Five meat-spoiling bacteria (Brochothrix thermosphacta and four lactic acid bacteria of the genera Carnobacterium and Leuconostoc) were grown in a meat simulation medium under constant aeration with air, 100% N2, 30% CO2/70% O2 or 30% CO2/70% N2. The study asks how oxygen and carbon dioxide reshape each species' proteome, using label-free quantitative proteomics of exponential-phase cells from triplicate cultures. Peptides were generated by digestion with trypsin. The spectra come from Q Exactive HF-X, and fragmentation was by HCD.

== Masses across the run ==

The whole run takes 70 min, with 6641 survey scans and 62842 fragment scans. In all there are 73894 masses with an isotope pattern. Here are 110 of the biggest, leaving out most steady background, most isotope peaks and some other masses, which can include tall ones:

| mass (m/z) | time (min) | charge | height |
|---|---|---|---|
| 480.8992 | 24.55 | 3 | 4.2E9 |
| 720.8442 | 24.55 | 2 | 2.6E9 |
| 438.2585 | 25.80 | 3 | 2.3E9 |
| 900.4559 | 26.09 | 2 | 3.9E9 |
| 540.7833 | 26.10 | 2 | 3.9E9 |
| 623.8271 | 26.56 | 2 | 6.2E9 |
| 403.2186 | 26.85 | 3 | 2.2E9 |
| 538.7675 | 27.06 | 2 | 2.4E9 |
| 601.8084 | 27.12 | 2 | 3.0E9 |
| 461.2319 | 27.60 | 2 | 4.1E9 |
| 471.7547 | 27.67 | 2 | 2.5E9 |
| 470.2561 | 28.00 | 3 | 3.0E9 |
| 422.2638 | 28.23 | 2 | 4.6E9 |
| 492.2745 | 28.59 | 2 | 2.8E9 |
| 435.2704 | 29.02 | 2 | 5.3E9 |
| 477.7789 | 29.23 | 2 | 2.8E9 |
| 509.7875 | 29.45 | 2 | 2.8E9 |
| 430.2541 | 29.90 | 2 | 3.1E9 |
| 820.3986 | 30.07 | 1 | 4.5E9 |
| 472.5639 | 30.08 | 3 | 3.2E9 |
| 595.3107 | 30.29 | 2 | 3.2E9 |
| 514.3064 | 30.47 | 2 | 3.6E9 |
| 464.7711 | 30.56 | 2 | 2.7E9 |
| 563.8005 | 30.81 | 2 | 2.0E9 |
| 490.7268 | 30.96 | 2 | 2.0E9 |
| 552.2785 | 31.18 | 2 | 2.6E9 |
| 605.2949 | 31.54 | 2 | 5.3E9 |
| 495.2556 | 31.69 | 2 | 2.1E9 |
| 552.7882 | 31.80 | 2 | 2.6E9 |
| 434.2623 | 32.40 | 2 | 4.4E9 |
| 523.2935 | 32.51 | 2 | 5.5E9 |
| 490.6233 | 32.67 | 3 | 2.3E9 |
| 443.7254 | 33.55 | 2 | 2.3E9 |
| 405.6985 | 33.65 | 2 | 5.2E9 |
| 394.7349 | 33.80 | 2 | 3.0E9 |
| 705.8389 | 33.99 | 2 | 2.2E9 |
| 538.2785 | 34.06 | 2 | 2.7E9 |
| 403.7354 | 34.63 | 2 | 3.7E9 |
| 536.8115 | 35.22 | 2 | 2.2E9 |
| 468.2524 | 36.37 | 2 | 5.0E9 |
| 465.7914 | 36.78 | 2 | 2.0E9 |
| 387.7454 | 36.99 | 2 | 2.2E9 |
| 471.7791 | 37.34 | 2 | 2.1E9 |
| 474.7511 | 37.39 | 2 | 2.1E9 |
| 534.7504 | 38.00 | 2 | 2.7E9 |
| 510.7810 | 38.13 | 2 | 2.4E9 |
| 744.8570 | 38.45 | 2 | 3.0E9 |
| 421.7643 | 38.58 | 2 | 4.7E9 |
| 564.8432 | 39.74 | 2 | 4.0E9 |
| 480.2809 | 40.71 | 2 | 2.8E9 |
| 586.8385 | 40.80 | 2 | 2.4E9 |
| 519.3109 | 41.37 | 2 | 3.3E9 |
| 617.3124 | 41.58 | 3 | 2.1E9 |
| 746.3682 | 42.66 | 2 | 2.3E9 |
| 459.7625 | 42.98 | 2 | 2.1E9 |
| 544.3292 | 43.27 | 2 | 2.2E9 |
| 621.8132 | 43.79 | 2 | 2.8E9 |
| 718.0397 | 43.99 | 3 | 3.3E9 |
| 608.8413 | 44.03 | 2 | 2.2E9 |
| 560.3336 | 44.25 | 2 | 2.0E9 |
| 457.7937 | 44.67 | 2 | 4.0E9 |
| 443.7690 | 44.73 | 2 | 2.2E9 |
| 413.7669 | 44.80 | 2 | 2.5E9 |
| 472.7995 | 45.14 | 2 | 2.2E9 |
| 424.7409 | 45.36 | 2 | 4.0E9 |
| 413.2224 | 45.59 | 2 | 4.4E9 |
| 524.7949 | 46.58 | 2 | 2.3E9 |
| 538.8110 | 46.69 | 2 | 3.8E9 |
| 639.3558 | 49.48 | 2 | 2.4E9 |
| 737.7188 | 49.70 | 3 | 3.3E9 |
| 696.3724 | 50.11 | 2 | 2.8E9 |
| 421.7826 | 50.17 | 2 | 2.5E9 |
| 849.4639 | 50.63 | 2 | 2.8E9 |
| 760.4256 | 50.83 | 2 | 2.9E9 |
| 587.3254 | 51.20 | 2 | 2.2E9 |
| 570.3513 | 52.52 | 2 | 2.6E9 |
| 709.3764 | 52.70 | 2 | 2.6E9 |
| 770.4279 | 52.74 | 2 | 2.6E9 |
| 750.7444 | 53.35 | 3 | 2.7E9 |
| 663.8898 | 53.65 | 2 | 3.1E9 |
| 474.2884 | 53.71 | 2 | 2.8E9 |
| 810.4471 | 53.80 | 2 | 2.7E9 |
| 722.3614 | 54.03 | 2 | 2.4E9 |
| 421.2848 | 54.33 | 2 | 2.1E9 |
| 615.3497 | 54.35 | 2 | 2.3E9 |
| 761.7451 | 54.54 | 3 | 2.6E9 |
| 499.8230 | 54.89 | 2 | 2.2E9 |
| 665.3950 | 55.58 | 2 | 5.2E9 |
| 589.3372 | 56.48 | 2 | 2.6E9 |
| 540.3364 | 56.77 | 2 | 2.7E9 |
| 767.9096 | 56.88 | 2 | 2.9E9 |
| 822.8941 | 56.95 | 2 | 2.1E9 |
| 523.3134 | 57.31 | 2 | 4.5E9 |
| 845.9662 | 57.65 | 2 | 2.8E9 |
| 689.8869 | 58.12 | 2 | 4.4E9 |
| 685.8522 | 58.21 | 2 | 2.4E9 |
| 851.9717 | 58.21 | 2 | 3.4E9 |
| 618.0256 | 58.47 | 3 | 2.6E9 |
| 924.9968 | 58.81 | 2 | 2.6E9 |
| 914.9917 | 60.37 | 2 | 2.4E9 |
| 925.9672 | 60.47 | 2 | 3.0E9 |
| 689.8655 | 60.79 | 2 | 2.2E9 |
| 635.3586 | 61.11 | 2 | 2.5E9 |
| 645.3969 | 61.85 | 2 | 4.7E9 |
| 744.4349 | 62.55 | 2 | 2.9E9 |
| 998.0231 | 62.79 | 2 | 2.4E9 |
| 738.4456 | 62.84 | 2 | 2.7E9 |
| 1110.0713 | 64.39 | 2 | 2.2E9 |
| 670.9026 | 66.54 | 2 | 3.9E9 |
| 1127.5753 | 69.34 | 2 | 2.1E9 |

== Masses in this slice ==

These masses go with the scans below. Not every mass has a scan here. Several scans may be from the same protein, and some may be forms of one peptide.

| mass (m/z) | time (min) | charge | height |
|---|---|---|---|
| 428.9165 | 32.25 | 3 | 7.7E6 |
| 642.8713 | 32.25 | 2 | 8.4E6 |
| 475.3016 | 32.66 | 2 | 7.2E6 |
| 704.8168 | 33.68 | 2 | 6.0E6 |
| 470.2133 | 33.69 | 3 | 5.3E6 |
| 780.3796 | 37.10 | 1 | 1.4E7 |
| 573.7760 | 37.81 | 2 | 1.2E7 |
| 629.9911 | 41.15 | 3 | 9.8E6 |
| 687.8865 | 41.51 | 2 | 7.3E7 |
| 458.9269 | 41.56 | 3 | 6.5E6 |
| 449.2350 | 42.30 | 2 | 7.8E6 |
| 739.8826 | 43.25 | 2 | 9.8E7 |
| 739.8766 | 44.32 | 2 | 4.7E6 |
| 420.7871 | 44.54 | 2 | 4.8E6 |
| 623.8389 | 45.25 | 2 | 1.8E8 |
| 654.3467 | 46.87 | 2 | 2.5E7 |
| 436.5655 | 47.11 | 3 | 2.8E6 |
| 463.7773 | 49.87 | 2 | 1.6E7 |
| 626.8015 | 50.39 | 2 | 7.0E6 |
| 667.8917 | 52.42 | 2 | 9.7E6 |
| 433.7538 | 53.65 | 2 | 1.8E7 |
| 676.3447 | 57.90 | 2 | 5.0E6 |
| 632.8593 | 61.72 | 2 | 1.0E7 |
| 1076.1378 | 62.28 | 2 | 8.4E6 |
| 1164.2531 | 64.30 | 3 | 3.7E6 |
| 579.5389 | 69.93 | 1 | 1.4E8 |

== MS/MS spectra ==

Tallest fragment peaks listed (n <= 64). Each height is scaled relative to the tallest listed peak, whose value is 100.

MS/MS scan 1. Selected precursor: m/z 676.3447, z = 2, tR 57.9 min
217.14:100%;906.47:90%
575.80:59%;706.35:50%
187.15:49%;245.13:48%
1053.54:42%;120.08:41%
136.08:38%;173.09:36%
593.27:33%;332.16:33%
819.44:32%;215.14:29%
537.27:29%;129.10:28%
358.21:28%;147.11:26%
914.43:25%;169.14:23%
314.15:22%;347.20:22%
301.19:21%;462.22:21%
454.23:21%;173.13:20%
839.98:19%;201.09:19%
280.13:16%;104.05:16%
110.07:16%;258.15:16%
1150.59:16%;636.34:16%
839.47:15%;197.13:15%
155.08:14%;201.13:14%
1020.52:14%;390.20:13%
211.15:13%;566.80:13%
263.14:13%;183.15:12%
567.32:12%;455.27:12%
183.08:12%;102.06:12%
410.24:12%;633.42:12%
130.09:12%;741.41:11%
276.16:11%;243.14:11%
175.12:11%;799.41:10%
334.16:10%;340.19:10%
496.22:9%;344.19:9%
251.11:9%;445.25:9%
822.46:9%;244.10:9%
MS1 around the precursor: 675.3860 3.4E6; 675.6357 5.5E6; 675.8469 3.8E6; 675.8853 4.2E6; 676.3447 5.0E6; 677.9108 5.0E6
What each peak is:
147.11,y1 +K
276.16,y2 +E
347.20,y3 +A
462.22,y4 +D
593.27,y5 +M
706.35,y6 +L
819.44,y7 +L
906.47,y8 +S
1053.54,y9 +F
1150.59,y10 +P
575.80,y10(2+)
201.09,b2 +EA
129.10,y1-H2O
130.09,y1-NH3
258.15,y2-H2O
566.80,y10-H2O(2+)
183.08,b2-H2O
280.13,b3-H2O
102.06,a1
173.09,a2
173.13,internal-SL-CO
201.13,internal-SL
217.14,internal-PF-CO
245.13,internal-PF
314.15,internal-PFS-H2O
332.16,internal-PFS
445.25,internal-PFSL
104.05,M immonium
120.08,F immonium
Suggested sequence: EAPFSLLMDAEK via the M+1 peak (prob. 0.99)
Protein: ATP-dependent helicase/nuclease subunit A (addA, A0AAW9JRN0)

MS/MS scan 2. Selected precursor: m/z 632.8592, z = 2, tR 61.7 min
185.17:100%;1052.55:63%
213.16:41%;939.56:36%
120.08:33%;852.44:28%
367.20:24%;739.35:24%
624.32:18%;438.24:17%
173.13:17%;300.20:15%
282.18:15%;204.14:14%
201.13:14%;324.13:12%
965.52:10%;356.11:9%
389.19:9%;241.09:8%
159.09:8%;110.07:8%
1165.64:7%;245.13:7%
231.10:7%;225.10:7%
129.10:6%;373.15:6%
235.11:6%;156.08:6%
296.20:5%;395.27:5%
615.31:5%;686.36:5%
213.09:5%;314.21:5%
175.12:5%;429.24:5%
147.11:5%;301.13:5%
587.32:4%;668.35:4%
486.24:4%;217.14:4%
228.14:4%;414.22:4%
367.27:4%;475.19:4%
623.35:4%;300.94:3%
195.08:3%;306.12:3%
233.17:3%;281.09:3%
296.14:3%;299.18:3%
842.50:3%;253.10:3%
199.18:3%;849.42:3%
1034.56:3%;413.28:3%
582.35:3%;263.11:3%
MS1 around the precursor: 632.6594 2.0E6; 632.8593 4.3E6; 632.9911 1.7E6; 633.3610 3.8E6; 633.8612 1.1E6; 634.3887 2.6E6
What each peak is:
147.11,y1 +K
204.14,y2 +G
367.20,y3 +Y
438.24,y4 +A
624.32,y5 +W
739.35,y6 +D
852.44,y7 +L
965.52,y8 +L
1052.55,y9 +S
1165.64,y10 +L
213.16,b2 +VL
300.20,b3 +S
413.28,b4 +L
129.10,y1-H2O
282.18,b3-H2O
395.27,b4-H2O
185.17,a2
173.13,internal-LS-CO
201.13,internal-LS
235.11,internal-AY
296.20,internal-LSL-H2O
314.21,internal-LSL
373.15,internal-DWA
429.24,internal-SLLD
486.24,internal-LDWA
159.09,W immonium
Suggested sequence: VLSLLDWAYGK (prob. 0.99)
Protein: EcsC family protein (RAK27_07055, A0AAW9JUZ7)

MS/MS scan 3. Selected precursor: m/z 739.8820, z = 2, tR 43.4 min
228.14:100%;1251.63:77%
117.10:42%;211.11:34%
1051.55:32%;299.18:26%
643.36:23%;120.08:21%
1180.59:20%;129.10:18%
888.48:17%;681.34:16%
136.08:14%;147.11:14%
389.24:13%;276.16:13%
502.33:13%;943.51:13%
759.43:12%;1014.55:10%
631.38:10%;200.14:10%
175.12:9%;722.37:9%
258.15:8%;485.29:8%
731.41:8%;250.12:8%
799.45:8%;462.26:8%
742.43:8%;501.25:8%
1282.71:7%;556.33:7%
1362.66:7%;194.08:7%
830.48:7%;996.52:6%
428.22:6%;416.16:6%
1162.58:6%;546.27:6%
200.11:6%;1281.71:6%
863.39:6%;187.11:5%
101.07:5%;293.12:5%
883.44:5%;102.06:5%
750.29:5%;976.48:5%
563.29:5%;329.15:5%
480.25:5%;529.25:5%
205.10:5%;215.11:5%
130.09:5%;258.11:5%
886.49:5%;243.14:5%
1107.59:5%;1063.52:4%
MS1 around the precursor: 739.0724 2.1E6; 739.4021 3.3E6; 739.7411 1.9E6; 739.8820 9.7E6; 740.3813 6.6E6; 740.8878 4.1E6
What each peak is:
147.11,y1 +K
276.16,y2 +E
389.24,y3 +L
502.33,y4 +L
631.38,y5 +E
759.43,y6 +Q
888.48,y7 +E
1051.55,y8 +Y
1180.59,y9 +E
1251.63,y10 +A
228.14,b2 +VQ
299.18,b3 +A
428.22,b4 +E
129.10,y1-H2O
130.09,y1-NH3
258.15,y2-H2O
1162.58,y9-H2O
1362.66,y11-NH3
681.34,y11-H2O(2+)
211.11,b2-NH3
200.14,a2
200.11,internal-QA
243.14,internal-EL
258.11,internal-EQ
293.12,internal-EY
329.15,internal-QAE
101.07,Q immonium
102.06,E immonium
136.08,Y immonium
Suggested sequence: VQAEYEQELLEK (prob. 0.99)
Protein: Lipopolysaccharide assembly protein LapA domain-containing protein (RAK27_05810, A0AAW9JXE9)
Likely also present: FGGGNILM[Oxidation]KPAVAGSGVSAGGPVR (3+), giving y1 175.12, b2 205.10, y5 485.29, b6 546.27, y6 556.33, y7 643.36, y8 742.43, y9 799.45, y10 886.49, y11 943.51, y12 1014.55, y15 1281.71

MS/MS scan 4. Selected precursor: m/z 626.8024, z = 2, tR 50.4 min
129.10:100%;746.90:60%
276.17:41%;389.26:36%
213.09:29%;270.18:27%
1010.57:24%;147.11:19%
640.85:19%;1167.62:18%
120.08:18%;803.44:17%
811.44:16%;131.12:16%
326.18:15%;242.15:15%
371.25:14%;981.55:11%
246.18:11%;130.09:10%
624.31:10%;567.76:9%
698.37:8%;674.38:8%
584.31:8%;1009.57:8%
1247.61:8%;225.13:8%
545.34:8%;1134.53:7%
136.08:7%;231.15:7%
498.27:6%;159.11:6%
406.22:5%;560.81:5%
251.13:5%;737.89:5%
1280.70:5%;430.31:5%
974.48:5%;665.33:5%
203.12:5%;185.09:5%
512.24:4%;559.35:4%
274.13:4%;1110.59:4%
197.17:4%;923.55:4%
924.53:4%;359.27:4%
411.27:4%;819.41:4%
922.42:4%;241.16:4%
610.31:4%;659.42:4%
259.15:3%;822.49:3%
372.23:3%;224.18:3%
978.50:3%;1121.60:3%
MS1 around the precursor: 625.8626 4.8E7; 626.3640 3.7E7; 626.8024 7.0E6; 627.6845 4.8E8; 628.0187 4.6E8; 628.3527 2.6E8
What each peak is:
974.48,y7
251.13,a2
120.08,F immonium
Suggested sequence: FMEQLENWR (prob. 0.35)
Protein: ATP-dependent helicase/nuclease subunit A (addA, A0AAW9JRN0), if the peptide is right

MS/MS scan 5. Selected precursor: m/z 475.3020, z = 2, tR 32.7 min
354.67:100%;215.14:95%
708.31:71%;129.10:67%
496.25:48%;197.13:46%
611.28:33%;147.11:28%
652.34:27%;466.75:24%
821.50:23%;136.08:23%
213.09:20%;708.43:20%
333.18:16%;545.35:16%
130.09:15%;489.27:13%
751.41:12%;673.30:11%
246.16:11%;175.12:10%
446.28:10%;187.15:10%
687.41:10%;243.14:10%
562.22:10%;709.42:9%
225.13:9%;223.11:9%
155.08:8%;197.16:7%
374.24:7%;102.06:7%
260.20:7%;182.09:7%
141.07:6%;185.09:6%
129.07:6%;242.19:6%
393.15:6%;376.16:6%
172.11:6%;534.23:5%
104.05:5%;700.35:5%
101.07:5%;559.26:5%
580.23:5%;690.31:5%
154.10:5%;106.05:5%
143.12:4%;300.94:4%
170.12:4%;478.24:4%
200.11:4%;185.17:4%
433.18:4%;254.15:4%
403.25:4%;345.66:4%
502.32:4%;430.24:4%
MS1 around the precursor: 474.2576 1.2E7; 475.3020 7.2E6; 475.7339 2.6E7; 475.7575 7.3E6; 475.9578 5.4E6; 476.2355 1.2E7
What each peak is:
175.12,y1 +R
446.28,y4 +AVT
545.35,y5 +V
821.50,y7 +LY
242.19,b2 +KL
136.08,Y immonium
Suggested sequence: KLYVAVTR (prob. 0.90)
Protein: ATP-dependent helicase/nuclease subunit A (addA, A0AAW9JRN0)

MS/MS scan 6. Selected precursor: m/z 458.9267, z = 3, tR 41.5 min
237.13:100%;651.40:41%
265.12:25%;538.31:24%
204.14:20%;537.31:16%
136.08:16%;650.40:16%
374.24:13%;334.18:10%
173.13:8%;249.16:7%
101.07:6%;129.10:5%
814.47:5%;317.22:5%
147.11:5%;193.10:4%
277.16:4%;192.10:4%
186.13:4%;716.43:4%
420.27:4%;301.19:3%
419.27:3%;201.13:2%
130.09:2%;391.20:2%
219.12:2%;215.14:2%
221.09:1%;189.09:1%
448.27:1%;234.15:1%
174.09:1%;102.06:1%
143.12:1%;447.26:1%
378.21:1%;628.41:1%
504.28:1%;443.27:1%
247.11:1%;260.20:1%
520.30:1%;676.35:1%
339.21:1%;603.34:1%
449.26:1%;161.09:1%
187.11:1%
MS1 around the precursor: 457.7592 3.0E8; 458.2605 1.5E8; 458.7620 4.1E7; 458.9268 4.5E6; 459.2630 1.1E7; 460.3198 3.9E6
What each peak is:
147.11,y1 +K
234.15,y2 +S
443.27,b4
130.09,y1-NH3
215.14,y4-NH3(2+)
339.21,b3-NH3
Suggested sequence: KINSLEDELVSK (prob. 0.90)
Protein: Lipopolysaccharide assembly protein LapA domain-containing protein (RAK27_05810, A0AAW9JXE9)

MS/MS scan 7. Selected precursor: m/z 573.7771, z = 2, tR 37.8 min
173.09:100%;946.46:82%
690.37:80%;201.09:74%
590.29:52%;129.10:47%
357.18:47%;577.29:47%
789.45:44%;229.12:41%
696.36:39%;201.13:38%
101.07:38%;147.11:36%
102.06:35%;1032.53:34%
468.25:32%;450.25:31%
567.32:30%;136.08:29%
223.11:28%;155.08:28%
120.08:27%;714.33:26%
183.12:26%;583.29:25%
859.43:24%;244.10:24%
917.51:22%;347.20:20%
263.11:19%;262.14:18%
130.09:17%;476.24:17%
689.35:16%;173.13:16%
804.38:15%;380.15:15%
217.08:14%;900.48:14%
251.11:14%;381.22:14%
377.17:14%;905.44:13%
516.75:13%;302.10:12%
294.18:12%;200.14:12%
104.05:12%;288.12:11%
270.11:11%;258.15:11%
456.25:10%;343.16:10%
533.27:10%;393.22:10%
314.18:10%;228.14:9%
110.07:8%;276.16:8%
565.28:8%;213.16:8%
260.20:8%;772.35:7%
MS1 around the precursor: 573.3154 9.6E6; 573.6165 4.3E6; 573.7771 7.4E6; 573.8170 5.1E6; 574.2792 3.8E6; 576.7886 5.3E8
What each peak is:
147.11,y1 +K
294.18,y2 +F
381.22,y3 +S
468.25,y4 +S
567.32,y5 +V
696.36,y6 +E
859.43,y7 +Y
946.46,y8 +S
201.09,b2 +AE
288.12,b3 +S
129.10,y1-H2O
130.09,y1-NH3
270.11,b3-H2O
173.09,a2
380.15,internal-ESY
102.06,E immonium
120.08,F immonium
136.08,Y immonium
Suggested sequence: AESYEVSSFK (prob. 0.99)
Protein: ATP-dependent helicase/nuclease subunit A (addA, A0AAW9JRN0)
Likely also present: LDQVLTEAEK (2+), giving b2 229.12, y2 276.16, y3 347.20, b3 357.18, b4 456.25, y4 476.24, y5 577.29, y6 690.37, y7 789.45, y8 917.51, y9 1032.53

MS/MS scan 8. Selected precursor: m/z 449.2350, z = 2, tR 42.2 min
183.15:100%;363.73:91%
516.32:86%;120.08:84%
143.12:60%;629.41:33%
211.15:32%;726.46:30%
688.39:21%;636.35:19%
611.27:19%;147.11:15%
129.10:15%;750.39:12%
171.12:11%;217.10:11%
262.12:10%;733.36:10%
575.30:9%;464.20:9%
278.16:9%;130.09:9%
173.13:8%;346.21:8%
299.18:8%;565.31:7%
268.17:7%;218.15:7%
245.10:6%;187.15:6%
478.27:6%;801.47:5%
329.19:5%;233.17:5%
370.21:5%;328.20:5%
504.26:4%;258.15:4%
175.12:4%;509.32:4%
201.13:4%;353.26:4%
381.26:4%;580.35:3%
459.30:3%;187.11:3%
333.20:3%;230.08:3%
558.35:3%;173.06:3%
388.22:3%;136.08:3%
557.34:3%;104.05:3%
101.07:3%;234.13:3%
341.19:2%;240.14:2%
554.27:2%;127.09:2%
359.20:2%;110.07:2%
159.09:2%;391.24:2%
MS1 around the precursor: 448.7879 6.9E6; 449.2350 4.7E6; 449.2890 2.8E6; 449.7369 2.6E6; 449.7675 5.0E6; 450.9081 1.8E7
What each peak is:
147.11,y1 +K
278.16,y2 +M
391.24,y3 +L
478.27,y4 +S
565.31,y5 +S
636.35,y6 +A
750.39,y7 +N
262.12,b2 +FN
129.10,y1-H2O
130.09,y1-NH3
733.36,y7-NH3
245.10,b2-NH3
234.13,a2
359.20,internal-ASSL
104.05,M immonium
120.08,F immonium
Suggested sequence: FNASSLMK (prob. 0.99)
Protein: ATP-dependent helicase/nuclease subunit A (addA, A0AAW9JRN0)
Likely also present: GIPIGIQAK (2+), giving b2 171.12, y2 218.15, b3 268.17, y3 346.21, b4 381.26, y4 459.30, y5 516.32, y6 629.41, y7 726.46

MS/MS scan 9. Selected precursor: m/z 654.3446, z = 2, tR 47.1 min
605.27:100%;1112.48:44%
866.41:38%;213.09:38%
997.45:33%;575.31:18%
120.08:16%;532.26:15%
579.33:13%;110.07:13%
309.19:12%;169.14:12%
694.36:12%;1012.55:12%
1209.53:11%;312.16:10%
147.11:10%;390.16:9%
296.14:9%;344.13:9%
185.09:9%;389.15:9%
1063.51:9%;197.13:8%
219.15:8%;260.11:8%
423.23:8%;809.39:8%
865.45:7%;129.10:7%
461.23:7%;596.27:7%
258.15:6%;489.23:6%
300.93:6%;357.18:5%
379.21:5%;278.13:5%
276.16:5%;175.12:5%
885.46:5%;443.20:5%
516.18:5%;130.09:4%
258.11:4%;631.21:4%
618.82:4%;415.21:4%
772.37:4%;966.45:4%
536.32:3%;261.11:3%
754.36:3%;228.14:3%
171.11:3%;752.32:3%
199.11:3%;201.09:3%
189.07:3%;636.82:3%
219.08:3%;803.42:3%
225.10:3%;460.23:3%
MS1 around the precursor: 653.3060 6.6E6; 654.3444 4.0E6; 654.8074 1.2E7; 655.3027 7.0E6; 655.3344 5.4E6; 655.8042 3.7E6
What each peak is:
147.11,y1 +K
276.16,y2 +E
423.23,y3 +F
536.32,y4 +L
1012.55,y8
575.31,y9(2+) +H
618.82,y10(2+) +S
296.14,b3 +ASH
772.37,b7
885.46,b8 +L
129.10,y1-H2O
130.09,y1-NH3
258.15,y2-H2O
278.13,b3-H2O
754.36,b7-H2O
110.07,H immonium
120.08,F immonium
Suggested sequence: ASHFDTILFEK (prob. 0.99)
Protein: ATP-dependent helicase/nuclease subunit A (addA, A0AAW9JRN0)

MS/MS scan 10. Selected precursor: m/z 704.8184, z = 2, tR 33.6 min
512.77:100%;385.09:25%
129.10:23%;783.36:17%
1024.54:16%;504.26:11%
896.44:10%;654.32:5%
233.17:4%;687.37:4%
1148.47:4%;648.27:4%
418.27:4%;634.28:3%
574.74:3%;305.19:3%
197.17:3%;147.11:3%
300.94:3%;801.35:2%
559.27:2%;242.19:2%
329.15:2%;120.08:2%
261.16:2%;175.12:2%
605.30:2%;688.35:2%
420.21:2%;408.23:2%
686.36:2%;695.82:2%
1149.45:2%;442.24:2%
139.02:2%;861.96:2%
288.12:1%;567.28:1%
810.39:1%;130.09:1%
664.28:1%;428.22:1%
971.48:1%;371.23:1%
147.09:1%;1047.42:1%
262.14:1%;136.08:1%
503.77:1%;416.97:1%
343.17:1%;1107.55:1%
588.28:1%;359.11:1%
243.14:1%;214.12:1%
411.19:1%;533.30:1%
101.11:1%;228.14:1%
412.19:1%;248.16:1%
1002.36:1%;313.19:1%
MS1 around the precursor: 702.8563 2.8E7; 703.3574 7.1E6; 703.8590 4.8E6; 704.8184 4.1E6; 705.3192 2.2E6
What each peak is:
147.11,y1 +K
262.14,y2 +D
420.21,y4 +AS
664.28,y6 +ED
801.35,y7 +H
1047.42,y9 +DM
1148.47,y10 +T
574.74,y10(2+)
648.27,y11(2+) +F
261.16,b2 +IF
129.10,y1-H2O
130.09,y1-NH3
233.17,a2
695.82,parent-H2O(2+)
101.11,K immonium
120.08,F immonium
Suggested sequence: IFTDMHEDASDK (prob. 0.90)
Protein: ATP-dependent helicase/nuclease subunit A (addA, A0AAW9JRN0)

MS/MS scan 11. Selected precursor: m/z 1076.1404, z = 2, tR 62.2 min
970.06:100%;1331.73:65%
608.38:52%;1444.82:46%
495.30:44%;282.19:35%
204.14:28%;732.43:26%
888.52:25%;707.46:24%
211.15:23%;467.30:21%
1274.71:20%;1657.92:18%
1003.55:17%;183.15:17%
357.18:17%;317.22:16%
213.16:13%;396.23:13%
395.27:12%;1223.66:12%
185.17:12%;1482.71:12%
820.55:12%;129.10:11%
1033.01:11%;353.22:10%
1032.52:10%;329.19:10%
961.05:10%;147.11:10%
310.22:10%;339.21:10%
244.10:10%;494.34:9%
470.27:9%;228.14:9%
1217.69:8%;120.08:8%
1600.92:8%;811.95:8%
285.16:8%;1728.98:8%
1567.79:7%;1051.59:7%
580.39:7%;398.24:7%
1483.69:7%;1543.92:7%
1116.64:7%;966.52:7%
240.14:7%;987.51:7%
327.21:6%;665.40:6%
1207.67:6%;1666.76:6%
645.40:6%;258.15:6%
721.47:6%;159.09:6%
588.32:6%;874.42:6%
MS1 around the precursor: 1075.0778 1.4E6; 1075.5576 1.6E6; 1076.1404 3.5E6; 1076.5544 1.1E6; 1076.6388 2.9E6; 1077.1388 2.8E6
What each peak is:
147.11,y1 +K
204.14,y2 +G
317.22,y3 +I
645.40,y6 +TNL
732.43,y7 +S
888.52,y9 +GV
1003.55,y10 +D
1116.64,y11 +I
1217.69,y12 +T
1274.71,y13 +G
1331.73,y14 +G
1444.82,y15 +I
1600.92,y17 +GV
1657.92,y18 +G
1728.98,y19 +A
970.06,y21(2+) +PL
213.16,b2 +LV
310.22,b3 +P
494.34,b5 +LA
608.38,b7 +GG
707.46,b8 +V
820.55,b9 +I
129.10,y1-H2O
961.05,y21-H2O(2+)
185.17,a2
580.39,a7
183.15,internal-PL-CO
211.15,internal-PL
228.14,internal-NL
282.19,internal-PLA
285.16,internal-AGGV
327.21,internal-GGVI
329.19,internal-TNL
339.21,internal-PLAG
396.23,internal-PLAGG
398.24,internal-NLIG
495.30,internal-PLAGGV
Suggested sequence: LVPLAGGVIGGTIDGVSTNLIGK (prob. 0.99)
Protein: EcsC family protein (RAK27_07055, A0AAW9JUZ7)

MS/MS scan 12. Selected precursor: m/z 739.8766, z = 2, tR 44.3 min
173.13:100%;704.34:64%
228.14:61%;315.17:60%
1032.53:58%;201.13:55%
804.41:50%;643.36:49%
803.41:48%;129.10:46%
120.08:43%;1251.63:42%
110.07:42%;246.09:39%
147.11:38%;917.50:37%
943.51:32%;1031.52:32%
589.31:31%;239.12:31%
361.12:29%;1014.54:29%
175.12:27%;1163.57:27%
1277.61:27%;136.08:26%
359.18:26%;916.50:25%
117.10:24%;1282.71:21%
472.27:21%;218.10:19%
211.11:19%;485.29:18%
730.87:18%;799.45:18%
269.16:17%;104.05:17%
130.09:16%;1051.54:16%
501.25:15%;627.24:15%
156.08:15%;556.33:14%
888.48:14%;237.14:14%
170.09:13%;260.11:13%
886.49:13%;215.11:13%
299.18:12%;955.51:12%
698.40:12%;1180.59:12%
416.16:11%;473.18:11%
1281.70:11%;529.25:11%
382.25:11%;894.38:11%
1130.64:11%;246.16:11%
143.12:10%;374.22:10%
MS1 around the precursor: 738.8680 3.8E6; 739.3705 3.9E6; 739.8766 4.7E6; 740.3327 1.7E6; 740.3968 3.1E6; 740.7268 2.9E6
Same precursor as scan 3. Shared peaks include that scan's b2, b3, y1, y7, y8, y9 and y10.
What each peak is:
147.11,y1 +K
888.48,y7
1051.54,y8 +Y
1180.59,y9 +E
1251.63,y10 +A
228.14,b2 +VQ
299.18,b3 +A
129.10,y1-H2O
130.09,y1-NH3
1163.57,y9-NH3
211.11,b2-NH3
730.87,parent-H2O(2+)
136.08,Y immonium
Suggested sequence: VQAEYEQELLEK (prob. 0.90)
Protein: Lipopolysaccharide assembly protein LapA domain-containing protein (RAK27_05810, A0AAW9JXE9)
Likely also present: FGGGNILM[Oxidation]KPAVAGSGVSAGGPVR (3+), giving y1 175.12, y5 485.29, y6 556.33, y7 643.36, y9 799.45, y10 886.49, y11 943.51, y12 1014.54, y15 1281.70

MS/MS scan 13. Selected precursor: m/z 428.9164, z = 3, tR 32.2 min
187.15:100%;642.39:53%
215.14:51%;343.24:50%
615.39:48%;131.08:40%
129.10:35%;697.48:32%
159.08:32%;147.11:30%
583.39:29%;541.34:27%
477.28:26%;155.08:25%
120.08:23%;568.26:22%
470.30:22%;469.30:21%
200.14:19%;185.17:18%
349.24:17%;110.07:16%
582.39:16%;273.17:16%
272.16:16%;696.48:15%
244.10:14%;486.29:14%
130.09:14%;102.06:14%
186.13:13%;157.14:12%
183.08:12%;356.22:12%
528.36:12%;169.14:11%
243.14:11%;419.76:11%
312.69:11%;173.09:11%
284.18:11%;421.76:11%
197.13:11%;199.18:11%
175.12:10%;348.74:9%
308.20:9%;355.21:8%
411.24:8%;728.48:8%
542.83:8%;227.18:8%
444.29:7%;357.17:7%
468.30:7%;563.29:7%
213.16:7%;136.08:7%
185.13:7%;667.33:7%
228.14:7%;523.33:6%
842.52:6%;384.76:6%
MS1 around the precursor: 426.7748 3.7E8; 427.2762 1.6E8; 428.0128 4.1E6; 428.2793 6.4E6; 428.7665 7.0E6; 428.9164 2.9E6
What each peak is:
147.11,y1 +K
343.24,y3 +PV
528.36,y5 +GK
615.39,y6 +S
308.20,y6(2+)
728.48,y7 +I
842.52,y8 +N
421.76,y8(2+)
486.29,y9(2+) +E
542.83,y10(2+) +L
129.10,y1-H2O
130.09,y1-NH3
477.28,y9-H2O(2+)
183.08,b2-H2O
102.06,a1
173.09,a2
Suggested sequence: EALENISGKPVK (prob. 0.99)
Protein: ATP-dependent helicase/nuclease subunit A (addA, A0AAW9JRN0)

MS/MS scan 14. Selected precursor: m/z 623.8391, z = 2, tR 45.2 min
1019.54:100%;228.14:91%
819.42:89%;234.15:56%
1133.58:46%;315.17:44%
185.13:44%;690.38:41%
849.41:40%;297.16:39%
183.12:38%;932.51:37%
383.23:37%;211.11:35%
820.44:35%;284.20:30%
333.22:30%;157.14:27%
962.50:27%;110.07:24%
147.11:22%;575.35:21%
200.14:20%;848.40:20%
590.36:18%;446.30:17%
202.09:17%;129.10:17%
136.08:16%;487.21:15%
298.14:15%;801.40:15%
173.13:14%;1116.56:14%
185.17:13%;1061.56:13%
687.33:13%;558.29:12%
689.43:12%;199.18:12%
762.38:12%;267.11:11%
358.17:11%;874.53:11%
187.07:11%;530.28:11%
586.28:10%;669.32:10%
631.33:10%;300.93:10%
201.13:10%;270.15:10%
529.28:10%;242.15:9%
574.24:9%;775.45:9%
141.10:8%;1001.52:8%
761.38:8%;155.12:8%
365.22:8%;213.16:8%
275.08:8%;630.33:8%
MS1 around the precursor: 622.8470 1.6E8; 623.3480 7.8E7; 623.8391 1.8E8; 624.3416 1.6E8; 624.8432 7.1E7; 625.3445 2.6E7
Relative to scan 6, the neutral mass is about 128.09 Da lighter. The peaks in common include scan 6's y1 and y2. Shifted by that mass: scan 6's b4 to 315.17 (b3 here).
What each peak is:
147.11,y1 +K
234.15,y2 +S
333.22,y3 +V
446.30,y4 +L
575.35,y5 +E
690.38,y6 +D
819.42,y7 +E
932.51,y8 +L
1019.54,y9 +S
1133.58,y10 +N
228.14,b2 +IN
315.17,b3 +S
129.10,y1-H2O
1001.52,y9-H2O
1116.56,y10-NH3
558.29,y10-H2O(2+)
211.11,b2-NH3
297.16,b3-H2O
298.14,b3-NH3
200.14,a2
173.13,internal-SL-CO
183.12,internal-SL-H2O
185.17,internal-LV-CO
201.13,internal-SL
202.09,internal-NS
213.16,internal-LV
358.17,internal-LED
487.21,internal-LEDE
Suggested sequence: INSLEDELVSK (prob. 0.99)
Protein: Lipopolysaccharide assembly protein LapA domain-containing protein (RAK27_05810, A0AAW9JXE9)

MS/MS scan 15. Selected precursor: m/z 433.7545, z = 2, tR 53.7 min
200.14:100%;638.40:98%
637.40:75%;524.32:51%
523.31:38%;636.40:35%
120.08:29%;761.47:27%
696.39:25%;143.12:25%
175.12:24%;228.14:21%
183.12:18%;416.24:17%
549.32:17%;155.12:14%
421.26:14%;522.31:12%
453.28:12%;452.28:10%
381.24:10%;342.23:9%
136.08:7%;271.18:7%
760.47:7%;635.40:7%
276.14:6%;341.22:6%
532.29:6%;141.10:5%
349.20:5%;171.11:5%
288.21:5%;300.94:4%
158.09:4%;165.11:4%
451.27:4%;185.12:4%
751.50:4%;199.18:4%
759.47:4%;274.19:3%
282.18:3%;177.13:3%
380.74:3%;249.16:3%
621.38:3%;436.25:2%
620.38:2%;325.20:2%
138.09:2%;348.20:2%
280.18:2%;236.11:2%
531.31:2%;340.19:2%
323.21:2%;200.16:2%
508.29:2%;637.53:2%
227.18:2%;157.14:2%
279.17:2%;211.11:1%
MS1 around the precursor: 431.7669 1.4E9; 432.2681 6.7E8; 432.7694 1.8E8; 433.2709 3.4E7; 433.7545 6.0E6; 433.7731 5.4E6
What each peak is:
175.12,y1 +R
274.19,y2 +V
421.26,y3 +F
549.32,y4 +Q
696.39,y5 +F
171.11,b2 +GL
158.09,y1-NH3
531.31,y4-H2O
532.29,y4-NH3
340.19,y5-NH3(2+)
143.12,a2
120.08,F immonium
Suggested sequence: GLFQFVR (prob. 0.99)
Protein: ATP-dependent helicase/nuclease subunit A (addA, A0AAW9JRN0)

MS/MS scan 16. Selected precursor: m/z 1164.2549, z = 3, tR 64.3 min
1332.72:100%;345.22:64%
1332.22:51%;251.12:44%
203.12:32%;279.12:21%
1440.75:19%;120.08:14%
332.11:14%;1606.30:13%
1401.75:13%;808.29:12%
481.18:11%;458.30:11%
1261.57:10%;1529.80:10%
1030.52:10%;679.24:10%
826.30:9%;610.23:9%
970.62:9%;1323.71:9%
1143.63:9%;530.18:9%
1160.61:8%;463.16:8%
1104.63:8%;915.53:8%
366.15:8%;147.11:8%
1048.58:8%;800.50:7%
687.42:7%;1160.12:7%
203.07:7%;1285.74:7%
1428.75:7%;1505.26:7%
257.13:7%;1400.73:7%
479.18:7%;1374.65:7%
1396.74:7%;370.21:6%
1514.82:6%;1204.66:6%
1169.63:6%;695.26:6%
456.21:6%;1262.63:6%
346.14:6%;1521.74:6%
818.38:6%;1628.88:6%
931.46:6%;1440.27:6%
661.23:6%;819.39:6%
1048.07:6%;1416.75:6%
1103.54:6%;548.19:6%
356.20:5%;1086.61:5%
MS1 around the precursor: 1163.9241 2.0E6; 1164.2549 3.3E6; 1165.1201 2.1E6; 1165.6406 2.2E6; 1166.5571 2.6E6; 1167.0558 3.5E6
What each peak is:
147.11,y1 +K
345.22,y3 +PT
458.30,y4 +I
687.42,y6 +TQ
800.50,y7 +L
915.53,y8 +D
1401.75,y12
1514.82,y13 +I
1048.07,y19(2+)
1104.63,y20(2+) +I
1204.66,y22(2+) +AE
1332.22,y25(2+) +PSA
1396.74,y26(2+) +E
1440.27,y27(2+) +S
279.12,b2 +FM
366.15,b3 +S
481.18,b4 +D
610.23,b5 +E
826.30,b7 +SE
1160.12,y21-H2O(2+)
1160.61,y21-NH3(2+)
1323.71,y25-NH3(2+)
679.24,b6-H2O
808.29,b7-H2O
251.12,a2
203.07,internal-SD
332.11,internal-SDE
356.20,internal-QNI
456.21,internal-PSAAE
463.16,internal-MSDE
120.08,F immonium
1332.72,y25(2+) iso1
Suggested sequence: FMSDESEPSAAEIGTATHLIMQNIDLTQIPTK via the M+2 peak (prob. 0.98)
Protein: ATP-dependent helicase/nuclease subunit A (addA, A0AAW9JRN0)

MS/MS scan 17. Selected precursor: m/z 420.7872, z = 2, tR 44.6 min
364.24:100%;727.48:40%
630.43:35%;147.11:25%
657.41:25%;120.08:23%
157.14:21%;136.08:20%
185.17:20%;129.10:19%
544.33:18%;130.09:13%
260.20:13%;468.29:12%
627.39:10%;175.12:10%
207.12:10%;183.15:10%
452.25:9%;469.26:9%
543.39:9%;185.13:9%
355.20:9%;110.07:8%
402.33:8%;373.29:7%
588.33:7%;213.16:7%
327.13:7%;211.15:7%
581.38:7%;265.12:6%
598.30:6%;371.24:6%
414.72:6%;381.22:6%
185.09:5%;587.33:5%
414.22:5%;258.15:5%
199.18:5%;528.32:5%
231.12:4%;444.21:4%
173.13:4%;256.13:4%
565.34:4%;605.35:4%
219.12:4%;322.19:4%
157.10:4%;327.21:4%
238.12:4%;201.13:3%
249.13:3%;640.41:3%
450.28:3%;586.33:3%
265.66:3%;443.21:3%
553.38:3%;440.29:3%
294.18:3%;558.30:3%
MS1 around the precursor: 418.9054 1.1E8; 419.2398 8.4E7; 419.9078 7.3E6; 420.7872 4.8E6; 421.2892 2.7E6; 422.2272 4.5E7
What each peak is:
147.11,y1 +K
260.20,y2 +L
373.29,y3 +L
543.39,y5 +AV
630.43,y6 +S
727.48,y7 +P
364.24,y7(2+)
211.15,b2 +IP
468.29,b5 +SAV
129.10,y1-H2O
130.09,y1-NH3
450.28,b5-H2O
183.15,a2
440.29,a5
157.10,internal-PS-CO
185.09,internal-PS
185.17,internal-VL-CO
213.16,internal-VL
238.12,internal-PSA-H2O
256.13,internal-PSA
258.15,internal-SAV
355.20,internal-PSAV
371.24,internal-SAVL
Suggested sequence: IPSAVLLK (prob. 0.99)
Protein: EcsC family protein (RAK27_07055, A0AAW9JUZ7)

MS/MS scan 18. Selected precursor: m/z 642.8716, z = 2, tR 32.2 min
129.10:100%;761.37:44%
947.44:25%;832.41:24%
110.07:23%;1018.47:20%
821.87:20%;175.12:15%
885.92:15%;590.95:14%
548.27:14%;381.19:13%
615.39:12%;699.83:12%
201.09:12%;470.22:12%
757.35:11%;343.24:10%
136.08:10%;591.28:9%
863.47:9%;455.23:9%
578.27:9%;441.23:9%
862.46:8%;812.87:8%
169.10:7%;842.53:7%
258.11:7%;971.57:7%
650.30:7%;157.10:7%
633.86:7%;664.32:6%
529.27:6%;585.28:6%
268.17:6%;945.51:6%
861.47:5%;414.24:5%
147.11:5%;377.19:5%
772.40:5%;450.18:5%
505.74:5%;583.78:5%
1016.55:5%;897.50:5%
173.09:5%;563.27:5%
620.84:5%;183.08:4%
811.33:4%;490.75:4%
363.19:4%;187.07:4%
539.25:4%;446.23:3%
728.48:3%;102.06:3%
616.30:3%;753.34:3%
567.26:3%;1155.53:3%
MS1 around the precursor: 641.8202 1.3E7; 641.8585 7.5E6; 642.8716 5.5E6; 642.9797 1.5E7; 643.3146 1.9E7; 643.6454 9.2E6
Same neutral mass as scan 13, in a different charge state and at about the same time. Shared peaks include that scan's y1, y3, y6, y7 and y8.
What each peak is:
147.11,y1 +K
343.24,y3 +PV
615.39,y6 +SGK
728.48,y7 +I
842.53,y8 +N
971.57,y9 +E
201.09,b2 +EA
129.10,y1-H2O
183.08,b2-H2O
102.06,a1
173.09,a2
633.86,parent-H2O(2+)
Suggested sequence: EALENISGKPVK (prob. 0.90)
Protein: ATP-dependent helicase/nuclease subunit A (addA, A0AAW9JRN0)
Likely also present: GVKEDVGSHADAPTLC[Carbamidomethyl]DR (3+), giving b2 157.10, y1 175.12, b4 414.24, y3 450.18, b5 529.27, y4 563.27, y5 664.32, y6 761.37, b8 772.40, y7 832.41, y8 947.44, y9 1018.47

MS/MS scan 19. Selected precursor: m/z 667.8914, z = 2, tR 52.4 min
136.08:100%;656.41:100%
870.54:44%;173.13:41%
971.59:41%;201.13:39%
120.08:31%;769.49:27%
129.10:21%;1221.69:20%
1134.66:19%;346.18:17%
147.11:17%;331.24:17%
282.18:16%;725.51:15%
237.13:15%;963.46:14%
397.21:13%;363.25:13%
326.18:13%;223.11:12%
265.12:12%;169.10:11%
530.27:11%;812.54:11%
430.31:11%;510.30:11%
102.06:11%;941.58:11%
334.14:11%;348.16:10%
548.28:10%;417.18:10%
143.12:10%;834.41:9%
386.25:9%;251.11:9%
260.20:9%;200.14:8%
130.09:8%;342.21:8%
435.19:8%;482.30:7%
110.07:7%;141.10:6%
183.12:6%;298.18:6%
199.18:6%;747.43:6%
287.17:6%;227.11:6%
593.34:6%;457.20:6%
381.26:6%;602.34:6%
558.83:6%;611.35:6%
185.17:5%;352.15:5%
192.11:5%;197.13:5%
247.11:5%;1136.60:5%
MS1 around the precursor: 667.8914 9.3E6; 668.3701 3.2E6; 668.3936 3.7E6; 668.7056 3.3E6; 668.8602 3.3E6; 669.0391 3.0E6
What each peak is:
147.11,y1 +K
260.20,y2 +L
331.24,y3 +A
430.31,y4 +V
656.41,y6 +PE
769.49,y7 +L
870.54,y8 +T
971.59,y9 +T
1134.66,y10 +Y
1221.69,y11 +S
611.35,y11(2+)
201.13,b2 +IS
129.10,y1-H2O
130.09,y1-NH3
558.83,y10-H2O(2+)
602.34,y11-H2O(2+)
183.12,b2-H2O
346.18,b3-H2O
548.28,b5-H2O
173.13,a2
223.11,internal-SY-CO
227.11,internal-PE
237.13,internal-YT-CO
247.11,internal-YT-H2O
251.11,internal-SY
265.12,internal-YT
326.18,internal-PEV
334.14,internal-SYT-H2O
352.15,internal-SYT
397.21,internal-PEVA
510.30,internal-PEVAL
102.06,E immonium
136.08,Y immonium
Suggested sequence: ISYTTLPEVALK (prob. 0.99)
Protein: ATP-dependent helicase/nuclease subunit A (addA, A0AAW9JRN0)
Likely also present: KYSQPTEEVESPLALALK (3+), giving y7 725.51, y8 812.54, b7 834.41, y9 941.58, b8 963.46

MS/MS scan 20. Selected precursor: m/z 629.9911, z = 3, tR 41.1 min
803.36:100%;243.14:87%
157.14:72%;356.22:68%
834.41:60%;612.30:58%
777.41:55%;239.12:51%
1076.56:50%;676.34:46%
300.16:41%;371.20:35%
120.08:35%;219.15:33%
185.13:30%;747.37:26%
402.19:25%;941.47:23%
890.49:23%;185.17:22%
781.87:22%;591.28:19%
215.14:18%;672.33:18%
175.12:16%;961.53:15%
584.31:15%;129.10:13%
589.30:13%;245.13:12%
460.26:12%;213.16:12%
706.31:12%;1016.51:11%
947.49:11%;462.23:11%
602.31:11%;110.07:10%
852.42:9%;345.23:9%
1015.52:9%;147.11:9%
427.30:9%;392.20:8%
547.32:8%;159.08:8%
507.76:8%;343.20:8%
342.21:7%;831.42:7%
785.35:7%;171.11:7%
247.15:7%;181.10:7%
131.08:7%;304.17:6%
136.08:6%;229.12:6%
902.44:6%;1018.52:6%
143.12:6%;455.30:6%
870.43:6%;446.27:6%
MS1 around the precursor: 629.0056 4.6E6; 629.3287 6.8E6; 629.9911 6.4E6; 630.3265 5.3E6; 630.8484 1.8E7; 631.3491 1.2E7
What each peak is:
175.12,y1 +R
345.23,y3 +AV
460.26,y4 +D
589.30,y5 +E
676.34,y6 +S
747.37,y7 +A
834.41,y8 +S
947.49,y9 +I
1018.52,y10 +A
672.33,b6
870.43,b8 +PT
941.47,b9 +A
852.42,b8-H2O
462.23,b9-H2O(2+)
Suggested sequence: DKDLAEPTAISASEDAVR (prob. 0.99)
Protein: ATP-dependent helicase/nuclease subunit A (addA, A0AAW9JRN0)
Likely also present: AIDAITETAVEK (2+), giving y1 147.11, b2 185.13, b3 300.16, b4 371.20, y4 446.27, y5 547.32, y7 777.41, y8 890.49, y9 961.53, y10 1076.56

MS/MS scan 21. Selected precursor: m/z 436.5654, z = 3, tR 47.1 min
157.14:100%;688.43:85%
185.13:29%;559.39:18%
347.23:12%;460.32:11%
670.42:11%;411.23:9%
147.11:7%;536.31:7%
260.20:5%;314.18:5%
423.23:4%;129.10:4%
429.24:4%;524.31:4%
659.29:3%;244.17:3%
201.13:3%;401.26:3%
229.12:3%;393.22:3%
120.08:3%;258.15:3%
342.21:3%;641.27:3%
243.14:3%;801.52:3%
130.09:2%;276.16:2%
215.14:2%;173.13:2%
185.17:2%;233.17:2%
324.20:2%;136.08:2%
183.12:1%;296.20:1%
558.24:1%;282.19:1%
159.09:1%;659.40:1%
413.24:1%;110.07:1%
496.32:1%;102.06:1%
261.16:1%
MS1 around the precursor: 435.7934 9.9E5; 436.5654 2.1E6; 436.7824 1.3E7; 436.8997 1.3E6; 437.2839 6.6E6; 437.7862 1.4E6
The same neutral mass as scan 9, in a different charge state and at about the same time. Shared peaks include that scan's y1, y2, y3 and y4.
What each peak is:
147.11,y1 +K
276.16,y2 +E
423.23,y3 +F
536.31,y4 +L
558.24,b5
659.29,b6 +T
129.10,y1-H2O
130.09,y1-NH3
258.15,y2-H2O
641.27,b6-H2O
102.06,E immonium
110.07,H immonium
120.08,F immonium
Suggested sequence: ASHFDTILFEK (prob. 0.90)
Protein: ATP-dependent helicase/nuclease subunit A (addA, A0AAW9JRN0)

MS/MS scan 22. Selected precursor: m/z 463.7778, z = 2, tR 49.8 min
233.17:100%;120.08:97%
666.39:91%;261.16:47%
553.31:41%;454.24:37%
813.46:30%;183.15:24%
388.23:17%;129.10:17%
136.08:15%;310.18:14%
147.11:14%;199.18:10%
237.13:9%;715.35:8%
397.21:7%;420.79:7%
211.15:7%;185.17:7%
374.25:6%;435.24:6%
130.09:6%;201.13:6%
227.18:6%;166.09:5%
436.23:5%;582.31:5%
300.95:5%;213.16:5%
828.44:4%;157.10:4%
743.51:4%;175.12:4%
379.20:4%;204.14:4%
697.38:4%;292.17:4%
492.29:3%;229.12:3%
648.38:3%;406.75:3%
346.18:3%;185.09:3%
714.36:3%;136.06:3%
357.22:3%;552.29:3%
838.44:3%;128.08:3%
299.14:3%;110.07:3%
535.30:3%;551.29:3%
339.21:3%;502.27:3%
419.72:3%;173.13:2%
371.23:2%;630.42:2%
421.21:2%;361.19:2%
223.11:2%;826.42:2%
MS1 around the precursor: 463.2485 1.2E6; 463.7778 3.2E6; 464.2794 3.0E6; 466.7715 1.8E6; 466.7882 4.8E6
What each peak is:
147.11,y1 +K
310.18,y2 +Y
397.21,y3 +S
454.24,y4 +G
553.31,y5 +V
666.39,y6 +L
813.46,y7 +F
261.16,b2 +LF
374.25,b3 +L
129.10,y1-H2O
130.09,y1-NH3
292.17,y2-H2O
379.20,y3-H2O
436.23,y4-H2O
535.30,y5-H2O
648.38,y6-H2O
233.17,a2
157.10,internal-VG
185.17,internal-LV-CO
213.16,internal-LV
357.22,internal-LVGS
120.08,F immonium
136.08,Y immonium
Suggested sequence: LFLVGSYK (prob. 0.99)
Protein: ATP-dependent helicase/nuclease subunit A (addA, A0AAW9JRN0)

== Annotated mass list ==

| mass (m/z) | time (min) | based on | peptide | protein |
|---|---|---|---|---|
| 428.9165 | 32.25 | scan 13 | EALENISGKPVK | addA |
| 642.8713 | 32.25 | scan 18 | EALENISGKPVK | addA |
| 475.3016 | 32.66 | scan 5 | KLYVAVTR | addA |
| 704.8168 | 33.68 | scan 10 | IFTDMHEDASDK | addA |
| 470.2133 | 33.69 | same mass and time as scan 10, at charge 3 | IFTDMHEDASDK | addA |
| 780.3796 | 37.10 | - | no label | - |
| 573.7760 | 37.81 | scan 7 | AESYEVSSFK | addA |
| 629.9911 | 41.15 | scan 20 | DKDLAEPTAISASEDAVR | addA |
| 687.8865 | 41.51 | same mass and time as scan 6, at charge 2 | KINSLEDELVSK | Lipopolysaccharide assembly protein LapA domain-containing protein (A0AAW9JXE9) |
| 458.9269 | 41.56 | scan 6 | KINSLEDELVSK | Lipopolysaccharide assembly protein LapA domain-containing protein (A0AAW9JXE9) |
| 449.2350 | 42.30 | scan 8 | FNASSLMK | addA |
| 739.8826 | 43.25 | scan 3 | VQAEYEQELLEK | Lipopolysaccharide assembly protein LapA domain-containing protein (A0AAW9JXE9) |
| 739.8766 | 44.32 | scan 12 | VQAEYEQELLEK | Lipopolysaccharide assembly protein LapA domain-containing protein (A0AAW9JXE9) |
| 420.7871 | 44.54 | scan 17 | IPSAVLLK | EcsC family protein (A0AAW9JUZ7) |
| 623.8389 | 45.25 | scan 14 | INSLEDELVSK | Lipopolysaccharide assembly protein LapA domain-containing protein (A0AAW9JXE9) |
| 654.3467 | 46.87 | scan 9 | ASHFDTILFEK | addA |
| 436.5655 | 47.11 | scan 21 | ASHFDTILFEK | addA |
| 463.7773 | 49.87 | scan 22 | LFLVGSYK | addA |
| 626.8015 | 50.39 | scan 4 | FMEQLENWR (only a guess) | addA, if the peptide is right |
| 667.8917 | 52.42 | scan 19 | ISYTTLPEVALK | addA |
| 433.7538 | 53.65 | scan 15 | GLFQFVR | addA |
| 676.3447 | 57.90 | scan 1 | EAPFSLLMDAEK via the M+1 peak | addA |
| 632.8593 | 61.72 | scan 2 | VLSLLDWAYGK | EcsC family protein (A0AAW9JUZ7) |
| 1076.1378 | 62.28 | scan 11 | LVPLAGGVIGGTIDGVSTNLIGK | EcsC family protein (A0AAW9JUZ7) |
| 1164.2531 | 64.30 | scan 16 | FMSDESEPSAAEIGTATHLIMQNIDLTQIPTK via the M+2 peak | addA |
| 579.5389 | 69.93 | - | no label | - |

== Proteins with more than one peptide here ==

- Scans 1, 5, 7, 8, 9, 10, 13, 15, 16, 18, 19, 20, 21 and 22: 12 peptides of ATP-dependent helicase/nuclease subunit A (addA, A0AAW9JRN0). These scans cover residues 700-710, 767-783, 792-809, 861-872, 886-893, 898-905, 931-938, 1078-1109, 1160-1183 and 1234-1245 of its 1262 residues. Scan 4 may belong here too.
- Scans 2, 11 and 17: 3 peptides of EcsC family protein (RAK27_07055, A0AAW9JUZ7). These scans cover residues 11-21, 148-155 and 179-201 of its 210 residues.
- Scans 3, 6, 12 and 14: 3 peptides of Lipopolysaccharide assembly protein LapA domain-containing protein (RAK27_05810, A0AAW9JXE9). These scans cover residues 92-103 and 113-124 of its 130 residues.